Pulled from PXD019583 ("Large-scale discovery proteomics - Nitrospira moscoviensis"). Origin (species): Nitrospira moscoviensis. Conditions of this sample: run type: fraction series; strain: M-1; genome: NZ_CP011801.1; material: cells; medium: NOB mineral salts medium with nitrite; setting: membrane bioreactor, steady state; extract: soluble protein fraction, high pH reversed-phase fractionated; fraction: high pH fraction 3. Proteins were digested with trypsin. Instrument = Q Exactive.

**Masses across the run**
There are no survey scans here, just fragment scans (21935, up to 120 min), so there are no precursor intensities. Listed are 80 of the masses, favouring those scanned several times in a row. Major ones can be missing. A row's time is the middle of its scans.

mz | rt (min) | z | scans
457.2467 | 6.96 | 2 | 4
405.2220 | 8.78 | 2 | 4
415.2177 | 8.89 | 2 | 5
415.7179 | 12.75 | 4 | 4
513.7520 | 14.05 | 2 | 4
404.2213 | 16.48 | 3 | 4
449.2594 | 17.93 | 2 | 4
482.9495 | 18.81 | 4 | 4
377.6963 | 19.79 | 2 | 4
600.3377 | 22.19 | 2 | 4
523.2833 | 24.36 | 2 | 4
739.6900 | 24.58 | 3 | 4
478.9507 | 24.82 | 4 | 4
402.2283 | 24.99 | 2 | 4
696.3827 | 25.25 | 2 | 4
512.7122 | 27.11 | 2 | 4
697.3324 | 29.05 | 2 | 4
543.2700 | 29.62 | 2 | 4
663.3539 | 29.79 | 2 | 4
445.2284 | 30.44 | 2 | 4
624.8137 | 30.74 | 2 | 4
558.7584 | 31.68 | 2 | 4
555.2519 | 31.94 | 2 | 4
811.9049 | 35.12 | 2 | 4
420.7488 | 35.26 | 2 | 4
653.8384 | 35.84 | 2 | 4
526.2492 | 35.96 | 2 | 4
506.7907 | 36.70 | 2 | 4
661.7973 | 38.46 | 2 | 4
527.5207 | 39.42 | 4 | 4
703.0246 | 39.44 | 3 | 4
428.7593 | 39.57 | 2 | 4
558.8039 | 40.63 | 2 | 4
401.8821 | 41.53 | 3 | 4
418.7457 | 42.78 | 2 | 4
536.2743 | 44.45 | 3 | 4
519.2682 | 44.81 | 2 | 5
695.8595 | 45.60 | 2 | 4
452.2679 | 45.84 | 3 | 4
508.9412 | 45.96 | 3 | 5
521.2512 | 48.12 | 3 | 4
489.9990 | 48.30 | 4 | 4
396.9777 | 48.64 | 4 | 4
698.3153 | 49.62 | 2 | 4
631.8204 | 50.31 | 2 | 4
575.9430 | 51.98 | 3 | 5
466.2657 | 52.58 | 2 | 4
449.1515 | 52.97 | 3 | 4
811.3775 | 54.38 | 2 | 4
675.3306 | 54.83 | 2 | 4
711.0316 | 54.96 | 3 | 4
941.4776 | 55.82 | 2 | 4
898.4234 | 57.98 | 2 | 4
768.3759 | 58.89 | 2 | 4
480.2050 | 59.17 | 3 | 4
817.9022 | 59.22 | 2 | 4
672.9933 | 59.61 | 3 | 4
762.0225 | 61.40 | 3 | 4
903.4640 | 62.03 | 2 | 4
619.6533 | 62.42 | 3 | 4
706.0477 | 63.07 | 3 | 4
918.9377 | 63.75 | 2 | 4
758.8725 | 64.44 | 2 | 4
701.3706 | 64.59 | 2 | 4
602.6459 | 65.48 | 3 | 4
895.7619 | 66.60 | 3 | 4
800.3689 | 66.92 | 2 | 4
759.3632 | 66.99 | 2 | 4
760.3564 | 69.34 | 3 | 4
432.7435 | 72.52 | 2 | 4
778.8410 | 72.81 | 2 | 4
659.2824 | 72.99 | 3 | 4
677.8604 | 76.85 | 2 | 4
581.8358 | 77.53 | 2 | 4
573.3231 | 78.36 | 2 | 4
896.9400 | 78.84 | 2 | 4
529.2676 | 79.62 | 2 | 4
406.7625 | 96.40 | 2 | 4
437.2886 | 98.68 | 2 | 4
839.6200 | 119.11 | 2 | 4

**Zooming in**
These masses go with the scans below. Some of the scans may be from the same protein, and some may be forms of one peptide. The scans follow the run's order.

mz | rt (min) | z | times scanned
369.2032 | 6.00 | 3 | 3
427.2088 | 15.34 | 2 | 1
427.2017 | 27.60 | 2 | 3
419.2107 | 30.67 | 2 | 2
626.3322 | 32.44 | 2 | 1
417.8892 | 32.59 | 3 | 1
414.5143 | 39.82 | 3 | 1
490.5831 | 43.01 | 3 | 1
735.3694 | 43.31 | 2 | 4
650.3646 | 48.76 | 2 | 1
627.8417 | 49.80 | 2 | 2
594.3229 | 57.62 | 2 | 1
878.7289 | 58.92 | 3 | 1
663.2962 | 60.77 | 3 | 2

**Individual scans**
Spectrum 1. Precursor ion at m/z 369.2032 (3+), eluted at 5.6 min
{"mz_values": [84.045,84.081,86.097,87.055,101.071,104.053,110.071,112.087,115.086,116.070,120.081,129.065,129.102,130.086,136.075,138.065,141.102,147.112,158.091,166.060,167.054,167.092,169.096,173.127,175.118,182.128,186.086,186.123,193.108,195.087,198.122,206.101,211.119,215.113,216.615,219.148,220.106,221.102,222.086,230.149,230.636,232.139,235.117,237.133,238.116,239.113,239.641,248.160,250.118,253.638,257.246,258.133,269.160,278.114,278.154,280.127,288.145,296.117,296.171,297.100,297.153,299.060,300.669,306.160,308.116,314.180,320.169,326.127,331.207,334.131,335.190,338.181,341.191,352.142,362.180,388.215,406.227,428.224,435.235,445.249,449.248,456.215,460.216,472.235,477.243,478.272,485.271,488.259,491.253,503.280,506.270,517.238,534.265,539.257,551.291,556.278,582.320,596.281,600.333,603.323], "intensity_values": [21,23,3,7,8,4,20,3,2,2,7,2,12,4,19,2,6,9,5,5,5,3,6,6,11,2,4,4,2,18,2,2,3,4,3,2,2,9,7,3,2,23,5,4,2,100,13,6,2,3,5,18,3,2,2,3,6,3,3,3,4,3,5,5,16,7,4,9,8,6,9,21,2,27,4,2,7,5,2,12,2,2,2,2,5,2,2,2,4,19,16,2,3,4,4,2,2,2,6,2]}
Peptide call: TVHPAPPASTK
Estimated probability: 0.65
Other possibilities: THVPAPPASTK, probability 0.35
Assignments, assuming the first: 84.08 imm(K-NH3); 110.07 imm(H); 116.07 y2-NH3^2; 129.10 y1-H2O; 130.09 y1-NH3; 147.11 y1; 173.13 a2; 230.15 y2-H2O; 248.16 y2; 253.64 b5^2; 300.67 y6^2; 320.17 b3-H2O; 335.19 y3; 338.18 b3; 388.22 y4-H2O; 406.23 y4; 435.24 b4; 478.27 a5; 485.27 y5-H2O; 488.26 b5-H2O; 503.28 y5; 506.27 b5; 582.32 y6-H2O; 600.33 y6; 603.32 b6

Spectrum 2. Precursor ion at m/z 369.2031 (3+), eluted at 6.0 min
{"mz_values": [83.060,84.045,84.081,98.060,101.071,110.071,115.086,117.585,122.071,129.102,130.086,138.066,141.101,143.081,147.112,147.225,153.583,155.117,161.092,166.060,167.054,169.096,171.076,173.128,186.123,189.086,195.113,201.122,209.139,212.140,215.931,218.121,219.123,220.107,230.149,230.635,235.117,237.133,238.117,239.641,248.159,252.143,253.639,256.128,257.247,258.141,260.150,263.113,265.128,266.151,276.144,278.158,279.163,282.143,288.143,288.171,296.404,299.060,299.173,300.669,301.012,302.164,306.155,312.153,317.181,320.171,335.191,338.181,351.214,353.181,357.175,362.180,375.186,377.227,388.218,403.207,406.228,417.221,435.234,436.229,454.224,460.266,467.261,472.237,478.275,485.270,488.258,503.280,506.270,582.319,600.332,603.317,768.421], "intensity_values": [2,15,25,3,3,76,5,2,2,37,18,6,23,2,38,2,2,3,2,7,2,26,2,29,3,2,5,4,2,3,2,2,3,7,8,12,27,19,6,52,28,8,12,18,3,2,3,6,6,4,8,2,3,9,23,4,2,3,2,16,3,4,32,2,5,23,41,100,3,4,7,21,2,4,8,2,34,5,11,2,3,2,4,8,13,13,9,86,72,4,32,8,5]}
Peptide call: TVHPAPPASTK
Estimated probability: 0.99
Assignments: 84.08 imm(K-NH3); 110.07 imm(H); 129.10 y1-H2O; 130.09 y1-NH3; 141.10 internal PA-CO; 147.11 y1; 161.09 internal ST-CO; 169.10 internal PA; 171.08 internal ST-H2O; 173.13 a2; 189.09 internal ST; 195.11 internal PP; 201.12 b2; 209.14 internal VH-CO; 218.12 b4^2; 230.15 y2-H2O; 235.12 internal HP; 237.13 internal VH; 238.12 internal PAS-H2O; 248.16 y2; 252.14 y5^2; 253.64 b5^2; 256.13 internal PAS; 266.15 internal PAP; 300.67 y6^2; 302.16 b6^2; 306.16 internal HPA; 317.18 y3-H2O; 320.17 b3-H2O; 335.19 y3; 338.18 b3; 353.18 internal PPAS; 357.18 internal PAST; 388.22 y4-H2O; 403.21 internal HPAP; 406.23 y4; 417.22 b4-H2O; 435.23 b4; 454.22 internal PPAST; 478.28 a5; 485.27 y5-H2O; 488.26 b5-H2O; 503.28 y5; 506.27 b5; 582.32 y6-H2O; 600.33 y6; 603.32 b6; 768.42 y8

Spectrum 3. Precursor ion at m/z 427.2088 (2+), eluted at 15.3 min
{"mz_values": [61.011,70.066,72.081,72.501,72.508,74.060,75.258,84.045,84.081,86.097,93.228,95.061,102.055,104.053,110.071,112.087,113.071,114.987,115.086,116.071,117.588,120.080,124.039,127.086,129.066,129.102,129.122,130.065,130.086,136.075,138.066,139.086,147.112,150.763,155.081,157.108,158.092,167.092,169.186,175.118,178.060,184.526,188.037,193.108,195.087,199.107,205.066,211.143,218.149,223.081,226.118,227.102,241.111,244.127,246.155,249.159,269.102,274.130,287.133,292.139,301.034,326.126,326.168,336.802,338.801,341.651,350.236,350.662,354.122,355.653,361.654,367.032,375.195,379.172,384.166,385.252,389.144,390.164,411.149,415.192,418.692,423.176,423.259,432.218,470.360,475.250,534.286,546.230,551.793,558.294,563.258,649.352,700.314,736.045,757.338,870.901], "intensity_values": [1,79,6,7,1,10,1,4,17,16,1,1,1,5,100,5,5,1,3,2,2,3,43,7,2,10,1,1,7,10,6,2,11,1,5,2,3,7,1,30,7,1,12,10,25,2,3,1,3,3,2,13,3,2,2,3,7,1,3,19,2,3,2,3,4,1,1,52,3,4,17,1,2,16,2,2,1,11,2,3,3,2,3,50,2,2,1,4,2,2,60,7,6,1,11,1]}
Peptide call: GM(ox)PEYIK
Estimated probability: 0.70
Other possibilities: other, probability 0.30
Assignments: 70.07 imm(P); 84.05 imm(E-H2O); 84.08 imm(K-NH3); 86.10 imm(L/I); 102.06 imm(E); 104.05 imm(M); 129.10 y1-H2O; 130.09 y1-NH3; 136.08 imm(Y); 147.11 y1; 205.07 b2; 418.69 precursor-NH3^2; 423.26 y3; 534.29 y4-H2O; 649.35 y5

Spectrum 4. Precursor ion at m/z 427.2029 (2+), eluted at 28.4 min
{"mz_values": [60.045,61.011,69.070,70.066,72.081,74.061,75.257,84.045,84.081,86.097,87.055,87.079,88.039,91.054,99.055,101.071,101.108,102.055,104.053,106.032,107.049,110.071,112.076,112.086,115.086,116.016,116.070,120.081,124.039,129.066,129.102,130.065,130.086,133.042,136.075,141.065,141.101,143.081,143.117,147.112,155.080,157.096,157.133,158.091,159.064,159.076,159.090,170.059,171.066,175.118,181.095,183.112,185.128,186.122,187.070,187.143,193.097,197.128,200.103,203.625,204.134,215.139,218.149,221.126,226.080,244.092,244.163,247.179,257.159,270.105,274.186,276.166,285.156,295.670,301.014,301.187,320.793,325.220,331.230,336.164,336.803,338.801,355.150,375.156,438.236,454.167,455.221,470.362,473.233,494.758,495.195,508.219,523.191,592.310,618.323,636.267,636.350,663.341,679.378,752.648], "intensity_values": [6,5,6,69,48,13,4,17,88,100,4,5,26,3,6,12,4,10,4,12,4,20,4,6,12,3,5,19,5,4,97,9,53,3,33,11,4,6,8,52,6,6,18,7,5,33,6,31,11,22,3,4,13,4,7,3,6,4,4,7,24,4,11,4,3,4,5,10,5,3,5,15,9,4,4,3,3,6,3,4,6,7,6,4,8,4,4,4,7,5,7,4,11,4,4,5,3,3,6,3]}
Peptide call: none found

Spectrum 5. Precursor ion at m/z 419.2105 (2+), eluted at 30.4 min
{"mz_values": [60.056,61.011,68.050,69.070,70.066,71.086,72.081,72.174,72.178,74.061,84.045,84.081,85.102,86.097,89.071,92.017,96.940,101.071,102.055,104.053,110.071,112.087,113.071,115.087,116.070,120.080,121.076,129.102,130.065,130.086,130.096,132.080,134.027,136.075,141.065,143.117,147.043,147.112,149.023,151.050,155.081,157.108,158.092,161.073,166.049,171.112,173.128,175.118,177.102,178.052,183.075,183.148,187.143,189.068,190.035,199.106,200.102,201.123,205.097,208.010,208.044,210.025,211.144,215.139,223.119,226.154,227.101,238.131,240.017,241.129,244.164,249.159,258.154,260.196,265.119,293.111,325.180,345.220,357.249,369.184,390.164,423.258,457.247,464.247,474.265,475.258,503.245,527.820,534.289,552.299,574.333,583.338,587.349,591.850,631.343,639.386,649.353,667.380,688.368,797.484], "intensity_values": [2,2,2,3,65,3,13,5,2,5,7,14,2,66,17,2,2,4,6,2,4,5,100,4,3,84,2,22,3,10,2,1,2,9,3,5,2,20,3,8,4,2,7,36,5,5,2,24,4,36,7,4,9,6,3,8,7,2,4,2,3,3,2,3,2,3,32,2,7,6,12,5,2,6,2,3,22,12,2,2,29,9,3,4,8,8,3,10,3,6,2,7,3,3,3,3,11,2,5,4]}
Peptide call: GMPEYIK
Estimated probability: 0.98
Assignments: 70.07 imm(P); 84.05 imm(E-H2O); 84.08 imm(K-NH3); 86.10 imm(L/I); 102.06 imm(E); 104.05 imm(M); 129.10 y1-H2O; 130.09 y1-NH3; 136.08 imm(Y); 147.11 y1; 161.07 a2; 189.07 b2; 260.20 y2; 325.18 y5^2; 390.16 internal PEY; 423.26 y3; 503.25 internal PEYI; 534.29 y4-H2O; 552.30 y4; 631.34 y5-H2O; 649.35 y5

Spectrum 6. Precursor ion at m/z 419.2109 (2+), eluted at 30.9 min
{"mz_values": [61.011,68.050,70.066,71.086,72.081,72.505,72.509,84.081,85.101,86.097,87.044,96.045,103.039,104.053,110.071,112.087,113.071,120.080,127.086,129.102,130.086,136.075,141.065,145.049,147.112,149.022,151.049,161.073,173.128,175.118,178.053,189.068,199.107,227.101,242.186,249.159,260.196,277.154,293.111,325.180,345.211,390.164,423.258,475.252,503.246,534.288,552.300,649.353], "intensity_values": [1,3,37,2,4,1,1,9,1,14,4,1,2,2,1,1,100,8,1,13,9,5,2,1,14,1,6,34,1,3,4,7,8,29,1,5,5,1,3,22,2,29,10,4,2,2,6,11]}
Same precursor as scan 5 and at about the same time. The peaks in common include scan 5's b2, y1, y2, y3, y4, y5 and y5^2.
Peptide call: GMPEYIK
Estimated probability: 0.99
Assignments: 70.07 imm(P); 84.08 imm(K-NH3); 86.10 imm(L/I); 104.05 imm(M); 129.10 y1-H2O; 130.09 y1-NH3; 136.08 imm(Y); 147.11 y1; 161.07 a2; 189.07 b2; 199.11 internal PE-CO; 227.10 internal PE; 242.19 y2-H2O; 249.16 internal YI-CO; 260.20 y2; 277.15 internal YI; 293.11 internal EY; 325.18 y5^2; 390.16 internal PEY; 423.26 y3; 503.25 internal PEYI; 534.29 y4-H2O; 552.30 y4; 649.35 y5

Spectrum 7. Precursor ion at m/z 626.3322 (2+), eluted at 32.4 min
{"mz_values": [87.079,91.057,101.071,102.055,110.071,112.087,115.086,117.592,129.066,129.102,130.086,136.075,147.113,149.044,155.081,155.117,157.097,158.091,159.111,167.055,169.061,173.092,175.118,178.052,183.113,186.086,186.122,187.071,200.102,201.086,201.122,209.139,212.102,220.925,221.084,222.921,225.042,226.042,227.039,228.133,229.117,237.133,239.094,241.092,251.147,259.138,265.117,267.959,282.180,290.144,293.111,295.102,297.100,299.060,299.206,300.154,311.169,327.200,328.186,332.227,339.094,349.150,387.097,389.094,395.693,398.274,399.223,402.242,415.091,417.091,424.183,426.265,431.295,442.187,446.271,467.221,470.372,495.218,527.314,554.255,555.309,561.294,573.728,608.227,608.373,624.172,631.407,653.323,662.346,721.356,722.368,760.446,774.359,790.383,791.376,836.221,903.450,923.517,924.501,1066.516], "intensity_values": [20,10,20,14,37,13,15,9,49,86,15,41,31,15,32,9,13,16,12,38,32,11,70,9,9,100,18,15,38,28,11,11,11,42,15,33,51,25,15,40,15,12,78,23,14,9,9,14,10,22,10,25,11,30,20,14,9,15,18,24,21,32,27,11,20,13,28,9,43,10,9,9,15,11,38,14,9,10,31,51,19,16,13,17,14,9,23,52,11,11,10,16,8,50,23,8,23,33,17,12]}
Peptide call: GAAEYESLVGKK
Estimated probability: 0.90
Assignments: 101.07 a2; 102.06 imm(E); 129.07 b2; 129.10 y1-H2O; 130.09 y1-NH3; 136.08 imm(Y); 147.11 y1; 200.10 b3; 332.23 y3; 431.30 y4; 631.41 y6; 760.45 y7; 923.52 y8
Probably mixed in: GQYLHVSYER/2 at m/z 626.30, with 175.12 y1; 186.09 b2; 349.15 b3; 467.22 y3; 554.26 y4; 653.32 y5; 790.38 y6

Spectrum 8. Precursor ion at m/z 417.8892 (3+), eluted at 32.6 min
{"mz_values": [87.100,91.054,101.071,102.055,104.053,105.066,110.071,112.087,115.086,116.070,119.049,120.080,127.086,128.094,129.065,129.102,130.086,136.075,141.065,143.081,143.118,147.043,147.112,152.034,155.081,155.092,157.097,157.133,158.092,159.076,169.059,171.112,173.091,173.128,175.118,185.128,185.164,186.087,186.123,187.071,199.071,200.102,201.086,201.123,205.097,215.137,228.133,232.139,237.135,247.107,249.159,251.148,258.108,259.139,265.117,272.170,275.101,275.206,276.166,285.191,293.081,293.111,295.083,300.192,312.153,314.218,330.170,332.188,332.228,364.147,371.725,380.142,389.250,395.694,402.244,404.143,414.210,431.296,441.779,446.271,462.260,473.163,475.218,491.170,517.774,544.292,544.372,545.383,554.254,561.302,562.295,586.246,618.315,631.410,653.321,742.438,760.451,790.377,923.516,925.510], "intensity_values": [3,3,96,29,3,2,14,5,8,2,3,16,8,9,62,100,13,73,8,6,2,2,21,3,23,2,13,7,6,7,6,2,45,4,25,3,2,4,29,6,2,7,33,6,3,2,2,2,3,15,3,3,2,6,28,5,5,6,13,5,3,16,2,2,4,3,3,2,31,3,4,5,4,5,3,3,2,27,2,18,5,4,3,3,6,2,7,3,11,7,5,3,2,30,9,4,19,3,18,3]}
Same neutral mass as scan 7, in a different charge state and at about the same time. Recurring here: scan 7's b2, b3, y1, y3, y4, y6, y7 and y8.
Peptide call: GAAEYESLVGKK
Estimated probability: 0.99
Assignments: 101.07 a2; 102.06 imm(E); 129.07 b2; 129.10 y1-H2O; 130.09 y1-NH3; 136.08 imm(Y); 147.11 y1; 200.10 b3; 275.21 y2; 285.19 internal VGK; 300.19 internal SLV; 314.22 y3-H2O; 332.23 y3; 364.15 internal AEY; 371.73 y7-H2O^2; 380.14 internal YES; 431.30 y4; 462.26 y8^2; 517.77 y9-H2O^2; 562.30 y10^2; 631.41 y6; 742.44 y7-H2O; 760.45 y7; 923.52 y8

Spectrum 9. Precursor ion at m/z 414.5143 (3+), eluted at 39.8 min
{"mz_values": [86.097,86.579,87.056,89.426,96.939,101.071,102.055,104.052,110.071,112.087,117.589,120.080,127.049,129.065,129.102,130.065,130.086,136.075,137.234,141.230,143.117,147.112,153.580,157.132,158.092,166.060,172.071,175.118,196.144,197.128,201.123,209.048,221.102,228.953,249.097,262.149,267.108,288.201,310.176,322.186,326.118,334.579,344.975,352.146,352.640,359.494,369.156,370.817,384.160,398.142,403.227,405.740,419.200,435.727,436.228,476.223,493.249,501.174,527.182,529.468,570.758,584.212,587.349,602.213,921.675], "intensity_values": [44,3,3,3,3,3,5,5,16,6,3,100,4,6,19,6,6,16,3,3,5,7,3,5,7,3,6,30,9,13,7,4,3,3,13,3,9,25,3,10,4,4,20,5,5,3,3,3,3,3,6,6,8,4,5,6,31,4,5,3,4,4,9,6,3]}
Peptide call: EHYDGFGNFR
Estimated probability: 0.99
Assignments: 87.06 imm(N); 102.06 a1; 110.07 imm(H); 112.09 imm(R-NH3); 120.08 imm(F); 136.08 imm(Y); 158.09 y1-NH3; 172.07 internal GN; 175.12 y1; 249.10 b2-H2O; 267.11 b2; 322.19 y2; 419.20 y3-NH3; 436.23 y3; 476.22 y4-NH3; 493.25 y4; 527.18 b4-H2O; 584.21 b5-H2O; 602.21 b5

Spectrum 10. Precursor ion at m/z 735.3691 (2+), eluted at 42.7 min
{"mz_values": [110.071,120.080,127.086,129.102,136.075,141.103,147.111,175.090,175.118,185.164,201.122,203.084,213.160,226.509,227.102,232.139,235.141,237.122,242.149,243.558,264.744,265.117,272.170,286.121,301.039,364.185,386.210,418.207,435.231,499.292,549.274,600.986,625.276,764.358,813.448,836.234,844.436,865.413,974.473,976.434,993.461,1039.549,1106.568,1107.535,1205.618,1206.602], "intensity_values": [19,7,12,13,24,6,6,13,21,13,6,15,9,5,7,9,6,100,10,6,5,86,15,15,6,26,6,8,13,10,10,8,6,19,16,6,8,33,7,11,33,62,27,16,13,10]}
Peptide call: TYVLQTSQNPYR
Estimated probability: 0.99
Assignments: 136.08 imm(Y); 175.12 y1; 185.16 internal VL-CO; 213.16 internal VL; 237.12 a2; 242.15 internal LQ; 265.12 b2; 364.19 b3; 418.21 y3-NH3; 435.23 y3; 549.27 y4; 764.36 y6; 865.41 y7; 976.43 y8-NH3; 993.46 y8; 1106.57 y9; 1205.62 y10
Probably mixed in: AMTEPENTVLNPR/2 at m/z 736.36, with 203.08 b2; 272.17 y2; 386.21 y3; 499.29 y4; 813.45 y7; 1039.55 y9

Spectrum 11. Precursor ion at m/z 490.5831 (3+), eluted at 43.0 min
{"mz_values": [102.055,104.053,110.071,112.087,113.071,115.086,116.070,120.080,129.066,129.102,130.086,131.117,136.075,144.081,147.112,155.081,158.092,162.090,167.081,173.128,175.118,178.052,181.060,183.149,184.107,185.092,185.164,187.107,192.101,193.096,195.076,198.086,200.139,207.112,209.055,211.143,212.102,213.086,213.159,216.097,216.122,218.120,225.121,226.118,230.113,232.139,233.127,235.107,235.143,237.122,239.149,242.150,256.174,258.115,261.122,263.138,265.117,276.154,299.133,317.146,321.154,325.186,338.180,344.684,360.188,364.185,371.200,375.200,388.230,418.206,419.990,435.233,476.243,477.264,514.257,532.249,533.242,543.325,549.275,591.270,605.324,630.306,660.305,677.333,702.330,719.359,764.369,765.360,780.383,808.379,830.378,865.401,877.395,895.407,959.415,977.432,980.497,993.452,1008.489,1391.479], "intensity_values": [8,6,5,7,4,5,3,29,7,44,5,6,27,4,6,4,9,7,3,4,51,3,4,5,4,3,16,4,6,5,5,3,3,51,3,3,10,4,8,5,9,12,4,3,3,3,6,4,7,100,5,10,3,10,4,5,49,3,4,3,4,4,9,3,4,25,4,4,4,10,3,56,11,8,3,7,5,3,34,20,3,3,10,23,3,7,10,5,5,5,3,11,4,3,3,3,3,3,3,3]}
The same neutral mass as scan 10, at another charge and at about the same time. Recurring here: scan 10's b2, b3, y1, y3, y4 and y6.
Peptide call: TYVLQTSQNPYR
Estimated probability: 0.99
Assignments: 112.09 imm(R-NH3); 136.08 imm(Y); 158.09 y1-NH3; 175.12 y1; 184.11 internal NP-CO; 185.16 internal VL-CO; 198.09 internal SQ-H2O; 212.10 internal NP; 213.16 internal VL; 216.10 internal SQ; 218.12 y3^2; 230.11 internal QT; 233.13 internal PY-CO; 235.14 internal YV-CO; 237.12 a2; 242.15 internal LQ; 261.12 internal PY; 263.14 internal YV; 265.12 b2; 299.13 internal QTS-H2O; 317.15 internal QTS; 321.15 y2-NH3; 338.18 y2; 364.19 b3; 418.21 y3-NH3; 435.23 y3; 477.26 b4; 532.25 y4-NH3; 549.28 y4; 605.32 b5; 660.31 y5-NH3; 677.33 y5; 764.37 y6

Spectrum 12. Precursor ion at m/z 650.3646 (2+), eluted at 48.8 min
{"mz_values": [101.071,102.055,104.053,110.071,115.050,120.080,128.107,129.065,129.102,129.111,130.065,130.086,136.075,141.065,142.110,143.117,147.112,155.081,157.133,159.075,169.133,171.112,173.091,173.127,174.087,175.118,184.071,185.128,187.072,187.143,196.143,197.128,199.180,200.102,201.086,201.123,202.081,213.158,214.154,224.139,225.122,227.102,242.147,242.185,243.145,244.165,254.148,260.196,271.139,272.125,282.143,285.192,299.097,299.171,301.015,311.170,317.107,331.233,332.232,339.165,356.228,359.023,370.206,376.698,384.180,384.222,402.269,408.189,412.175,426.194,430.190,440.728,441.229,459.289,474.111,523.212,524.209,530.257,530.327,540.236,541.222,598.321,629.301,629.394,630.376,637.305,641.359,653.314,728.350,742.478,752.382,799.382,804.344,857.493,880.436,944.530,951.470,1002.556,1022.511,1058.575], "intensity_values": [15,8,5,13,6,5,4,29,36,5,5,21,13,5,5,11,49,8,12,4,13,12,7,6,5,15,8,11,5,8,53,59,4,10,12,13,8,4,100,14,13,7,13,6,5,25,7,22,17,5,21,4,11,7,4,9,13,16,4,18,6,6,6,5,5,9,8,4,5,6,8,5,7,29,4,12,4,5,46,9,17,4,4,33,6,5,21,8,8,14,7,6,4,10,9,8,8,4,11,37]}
Peptide call: QIGGSDLVAGAAIK
Estimated probability: 0.99
Assignments: 101.07 a1; 115.05 internal GG; 129.07 internal AG; 129.10 y1-H2O; 130.09 y1-NH3; 143.12 internal IG-CO; 147.11 y1; 157.13 internal AI-CO; 171.11 internal IG; 184.07 internal GGS-H2O; 185.13 internal AI; 200.10 internal AGA; 202.08 internal GGS; 213.16 internal LV; 214.15 a2; 224.14 b2-H2O; 225.12 b2-NH3; 242.15 b2; 242.19 y2-H2O; 260.20 y2; 271.14 internal AGAA; 282.14 b3-NH3; 299.17 b3; 317.11 internal GGSD; 331.23 y3; 339.17 b4-NH3; 402.27 y4; 426.19 b5-NH3; 459.29 y5; 530.33 y6; 540.24 b6-H2O; 541.22 b6-NH3; 629.39 y7; 641.36 precursor-H2O^2; 653.31 b7-H2O; 742.48 y8; 752.38 b8-H2O; 944.53 y10; 1022.51 b12-H2O; 1058.58 y12

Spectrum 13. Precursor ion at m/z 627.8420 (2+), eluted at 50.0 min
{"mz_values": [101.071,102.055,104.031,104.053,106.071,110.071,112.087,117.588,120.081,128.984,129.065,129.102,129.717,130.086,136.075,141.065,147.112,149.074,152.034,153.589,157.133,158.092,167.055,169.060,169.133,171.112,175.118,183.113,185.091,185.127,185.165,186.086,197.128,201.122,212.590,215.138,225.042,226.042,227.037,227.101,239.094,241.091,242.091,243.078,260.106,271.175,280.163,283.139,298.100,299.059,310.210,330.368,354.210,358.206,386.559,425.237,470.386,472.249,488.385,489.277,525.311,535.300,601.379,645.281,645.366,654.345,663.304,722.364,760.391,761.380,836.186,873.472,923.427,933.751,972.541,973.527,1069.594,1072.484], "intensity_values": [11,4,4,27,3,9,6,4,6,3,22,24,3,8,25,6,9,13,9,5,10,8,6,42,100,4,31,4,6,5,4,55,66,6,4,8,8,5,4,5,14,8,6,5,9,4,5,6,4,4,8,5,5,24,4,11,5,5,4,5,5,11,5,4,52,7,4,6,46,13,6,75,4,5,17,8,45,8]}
Peptide call: GQPVLDGVNSLR
Estimated probability: 0.99
Assignments: 101.07 imm(Q); 112.09 imm(R-NH3); 158.09 a2; 169.06 b2-NH3; 169.13 internal PV-CO; 175.12 y1; 183.11 internal SL-H2O; 186.09 b2; 197.13 internal PV; 201.12 internal SL; 271.18 y2-NH3; 283.14 b3; 310.21 internal PVL; 358.21 y3-NH3; 425.24 internal PVLD; 472.25 y4-NH3; 489.28 y4; 535.30 y10^2; 645.37 y6; 760.39 y7; 873.47 y8; 972.54 y9; 1069.59 y10

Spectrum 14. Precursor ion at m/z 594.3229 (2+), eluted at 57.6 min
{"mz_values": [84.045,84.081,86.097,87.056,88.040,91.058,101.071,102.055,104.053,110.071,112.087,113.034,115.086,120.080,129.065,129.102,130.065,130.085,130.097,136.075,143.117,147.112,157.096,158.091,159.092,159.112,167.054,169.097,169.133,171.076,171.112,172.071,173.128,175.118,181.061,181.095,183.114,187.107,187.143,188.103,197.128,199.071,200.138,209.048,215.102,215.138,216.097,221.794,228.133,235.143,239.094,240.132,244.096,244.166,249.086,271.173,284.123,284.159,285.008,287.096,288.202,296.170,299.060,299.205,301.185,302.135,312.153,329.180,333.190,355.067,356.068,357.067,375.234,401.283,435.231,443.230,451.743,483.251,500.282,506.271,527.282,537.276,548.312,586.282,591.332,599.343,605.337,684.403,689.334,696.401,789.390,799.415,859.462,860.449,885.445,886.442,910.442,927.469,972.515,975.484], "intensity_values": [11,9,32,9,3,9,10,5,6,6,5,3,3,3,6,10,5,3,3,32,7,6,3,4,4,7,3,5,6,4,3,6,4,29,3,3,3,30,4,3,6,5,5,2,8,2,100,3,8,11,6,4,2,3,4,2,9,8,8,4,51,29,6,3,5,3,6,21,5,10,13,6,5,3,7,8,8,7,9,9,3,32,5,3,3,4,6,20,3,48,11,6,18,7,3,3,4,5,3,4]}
Peptide call: TNIYPVPDLR
Estimated probability: 0.99
Assignments: 86.10 imm(L/I); 87.06 imm(N); 88.04 imm(D); 112.09 imm(R-NH3); 136.08 imm(Y); 158.09 y1-NH3; 169.13 internal PV-CO; 175.12 y1; 188.10 a2; 197.13 internal PV; 199.07 b2-NH3; 200.14 internal NI-CO; 216.10 b2; 228.13 internal NI; 271.17 y2-NH3; 288.20 y2; 301.19 a3; 312.15 b3-NH3; 329.18 b3; 483.25 y4-NH3; 500.28 y4; 599.34 y5; 696.40 y6; 859.46 y7

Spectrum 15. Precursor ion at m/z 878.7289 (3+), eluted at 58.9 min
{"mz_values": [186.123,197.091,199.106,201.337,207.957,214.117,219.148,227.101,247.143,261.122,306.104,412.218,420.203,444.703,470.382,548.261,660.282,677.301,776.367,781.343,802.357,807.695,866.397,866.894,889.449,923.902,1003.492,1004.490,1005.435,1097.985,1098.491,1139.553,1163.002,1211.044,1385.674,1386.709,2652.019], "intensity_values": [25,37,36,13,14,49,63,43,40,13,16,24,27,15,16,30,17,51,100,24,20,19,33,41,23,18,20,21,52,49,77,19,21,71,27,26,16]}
Peptide call: VNPEGKYDQEYTNANIVEQGMGR and a sodium ion in place of a proton (+21.982 Da), position not fixed by the fragments
Estimated probability: 0.90
Assignments: 186.12 a2; 197.09 b2-NH3; 199.11 internal PE-CO; 214.12 b2; 227.10 internal PE; 412.22 internal PEGK; 420.20 y4; 548.26 y5; 660.28 y6-NH3; 677.30 y6; 776.37 y7; 802.36 y14^2; 807.70 y21^3; 866.40 y15^2; 866.89 y15^2 iso1; 889.45 y8; 923.90 y16^2; 1003.49 y9; 1004.49 y9 iso1; 1005.44 y17^2; 1097.99 y19^2; 1098.49 y19^2 iso1; 1211.04 y21^2

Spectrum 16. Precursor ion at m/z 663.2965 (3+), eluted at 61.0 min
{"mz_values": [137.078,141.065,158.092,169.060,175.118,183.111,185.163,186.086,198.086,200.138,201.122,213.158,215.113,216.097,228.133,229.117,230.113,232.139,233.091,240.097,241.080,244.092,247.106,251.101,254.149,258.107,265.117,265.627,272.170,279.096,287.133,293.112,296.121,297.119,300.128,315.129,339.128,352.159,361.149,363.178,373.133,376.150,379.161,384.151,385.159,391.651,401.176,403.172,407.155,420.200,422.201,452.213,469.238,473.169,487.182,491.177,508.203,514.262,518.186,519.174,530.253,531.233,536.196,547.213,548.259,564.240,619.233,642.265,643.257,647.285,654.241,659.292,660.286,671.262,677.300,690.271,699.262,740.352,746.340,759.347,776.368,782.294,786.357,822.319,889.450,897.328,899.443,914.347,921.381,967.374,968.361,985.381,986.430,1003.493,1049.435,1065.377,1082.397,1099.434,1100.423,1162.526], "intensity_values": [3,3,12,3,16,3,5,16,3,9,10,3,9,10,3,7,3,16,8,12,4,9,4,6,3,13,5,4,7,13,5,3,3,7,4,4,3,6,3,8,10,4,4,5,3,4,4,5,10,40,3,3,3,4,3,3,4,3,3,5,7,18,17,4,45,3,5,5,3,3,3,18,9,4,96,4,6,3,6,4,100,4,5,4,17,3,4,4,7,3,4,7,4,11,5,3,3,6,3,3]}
Relative to scan 15, this peptide measures about 646.30 Da lighter. Recurring here: scan 15's y4, y5, y6, y7, y8 and y9.
Peptide call: YDQEYTNANIVEQGMGR
Estimated probability: 0.99
Assignments: 158.09 y1-NH3; 175.12 y1; 185.16 internal IV-CO; 186.09 internal NA; 198.09 internal TN-H2O; 200.14 internal NI-CO; 201.12 internal VE-CO; 213.16 internal IV; 215.11 y2-NH3; 216.10 internal TN; 228.13 internal NI; 229.12 internal VE; 230.11 internal QE-CO; 232.14 y2; 240.10 internal QE-H2O; 244.09 internal DQ; 247.11 internal YT-H2O; 251.10 a2; 258.11 internal QE; 265.12 internal YT; 279.10 b2; 287.13 internal TNA; 293.11 internal EY; 297.12 internal EQG-H2O; 300.13 internal NAN; 315.13 internal EQG; 363.18 y3; 373.13 internal DQE; 379.16 a3; 401.18 internal TNAN; 403.17 y4-NH3; 407.16 b3; 420.20 y4; 508.20 a4; 518.19 b4-H2O; 519.17 b4-NH3; 531.23 y5-NH3; 536.20 b4; 548.26 y5; 659.29 y6-H2O; 671.26 a5; 677.30 y6; 699.26 b5; 759.35 y7-NH3; 776.37 y7; 782.29 b6-H2O; 889.45 y8; 897.33 b7-NH3; 914.35 b7; 967.37 b8-H2O; 968.36 b8-NH3; 985.38 b8; 1003.49 y9; 1082.40 b9-NH3; 1099.43 b9

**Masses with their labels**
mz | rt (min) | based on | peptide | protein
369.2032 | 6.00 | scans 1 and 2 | TVHPAPPASTK | Putative monohem cytochrome c (A0A0K2GGE8)
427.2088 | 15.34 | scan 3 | GM(ox)PEYIK (uncertain) | Uncharacterized protein (A0A0K2GI95), if the peptide is right
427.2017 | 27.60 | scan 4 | unknown | -
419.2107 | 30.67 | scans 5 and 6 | GMPEYIK | Uncharacterized protein (A0A0K2GI95)
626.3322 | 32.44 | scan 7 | GAAEYESLVGKK | Uncharacterized protein (A0A0K2GFG2)
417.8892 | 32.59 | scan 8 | GAAEYESLVGKK | Uncharacterized protein (A0A0K2GFG2)
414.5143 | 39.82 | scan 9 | EHYDGFGNFR | L-2-hydroxyglutarate oxidase (A0A0K2GFH2)
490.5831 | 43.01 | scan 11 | TYVLQTSQNPYR | Putative monohem cytochrome c (A0A0K2GGE8)
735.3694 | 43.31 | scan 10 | TYVLQTSQNPYR | Putative monohem cytochrome c (A0A0K2GGE8)
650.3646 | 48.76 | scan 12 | QIGGSDLVAGAAIK | Uncharacterized protein (A0A0K2GI95)
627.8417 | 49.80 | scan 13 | GQPVLDGVNSLR | Uncharacterized protein (A0A0K2GFG2)
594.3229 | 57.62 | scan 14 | TNIYPVPDLR | L-2-hydroxyglutarate oxidase (A0A0K2GFH2)
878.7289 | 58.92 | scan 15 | VNPEGKYDQEYTNANIVEQGMGR plus a sodium ion in place of a proton (+21.982 Da), site not determined | Putative monohem cytochrome c (A0A0K2GGE8)
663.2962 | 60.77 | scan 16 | YDQEYTNANIVEQGMGR | Putative monohem cytochrome c (A0A0K2GGE8)

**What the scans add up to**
- Scans 2, 10, 11, 15 and 16: 4 peptides of Putative monohem cytochrome c (NITMOv2_3641, A0A0K2GGE8). These scans cover residues 173-183 and 188-222 of its 345 residues. Scan 1 may belong here too.
- Scans 5, 6 and 12: 2 peptides of Uncharacterized protein (NITMOv2_3952, A0A0K2GI95). These scans cover residues 88-108 of its 119 residues. Scan 3 may belong here too.
- Scans 7, 8 and 13: 2 peptides of Uncharacterized protein (NITMOv2_3298, A0A0K2GFG2). These scans cover residues 156-167 and 227-238 of its 279 residues.
- Scans 9 and 14: 2 peptides of L-2-hydroxyglutarate oxidase (NITMOv2_3317, A0A0K2GFH2). These scans cover residues 236-245 and 274-283 of its 399 residues.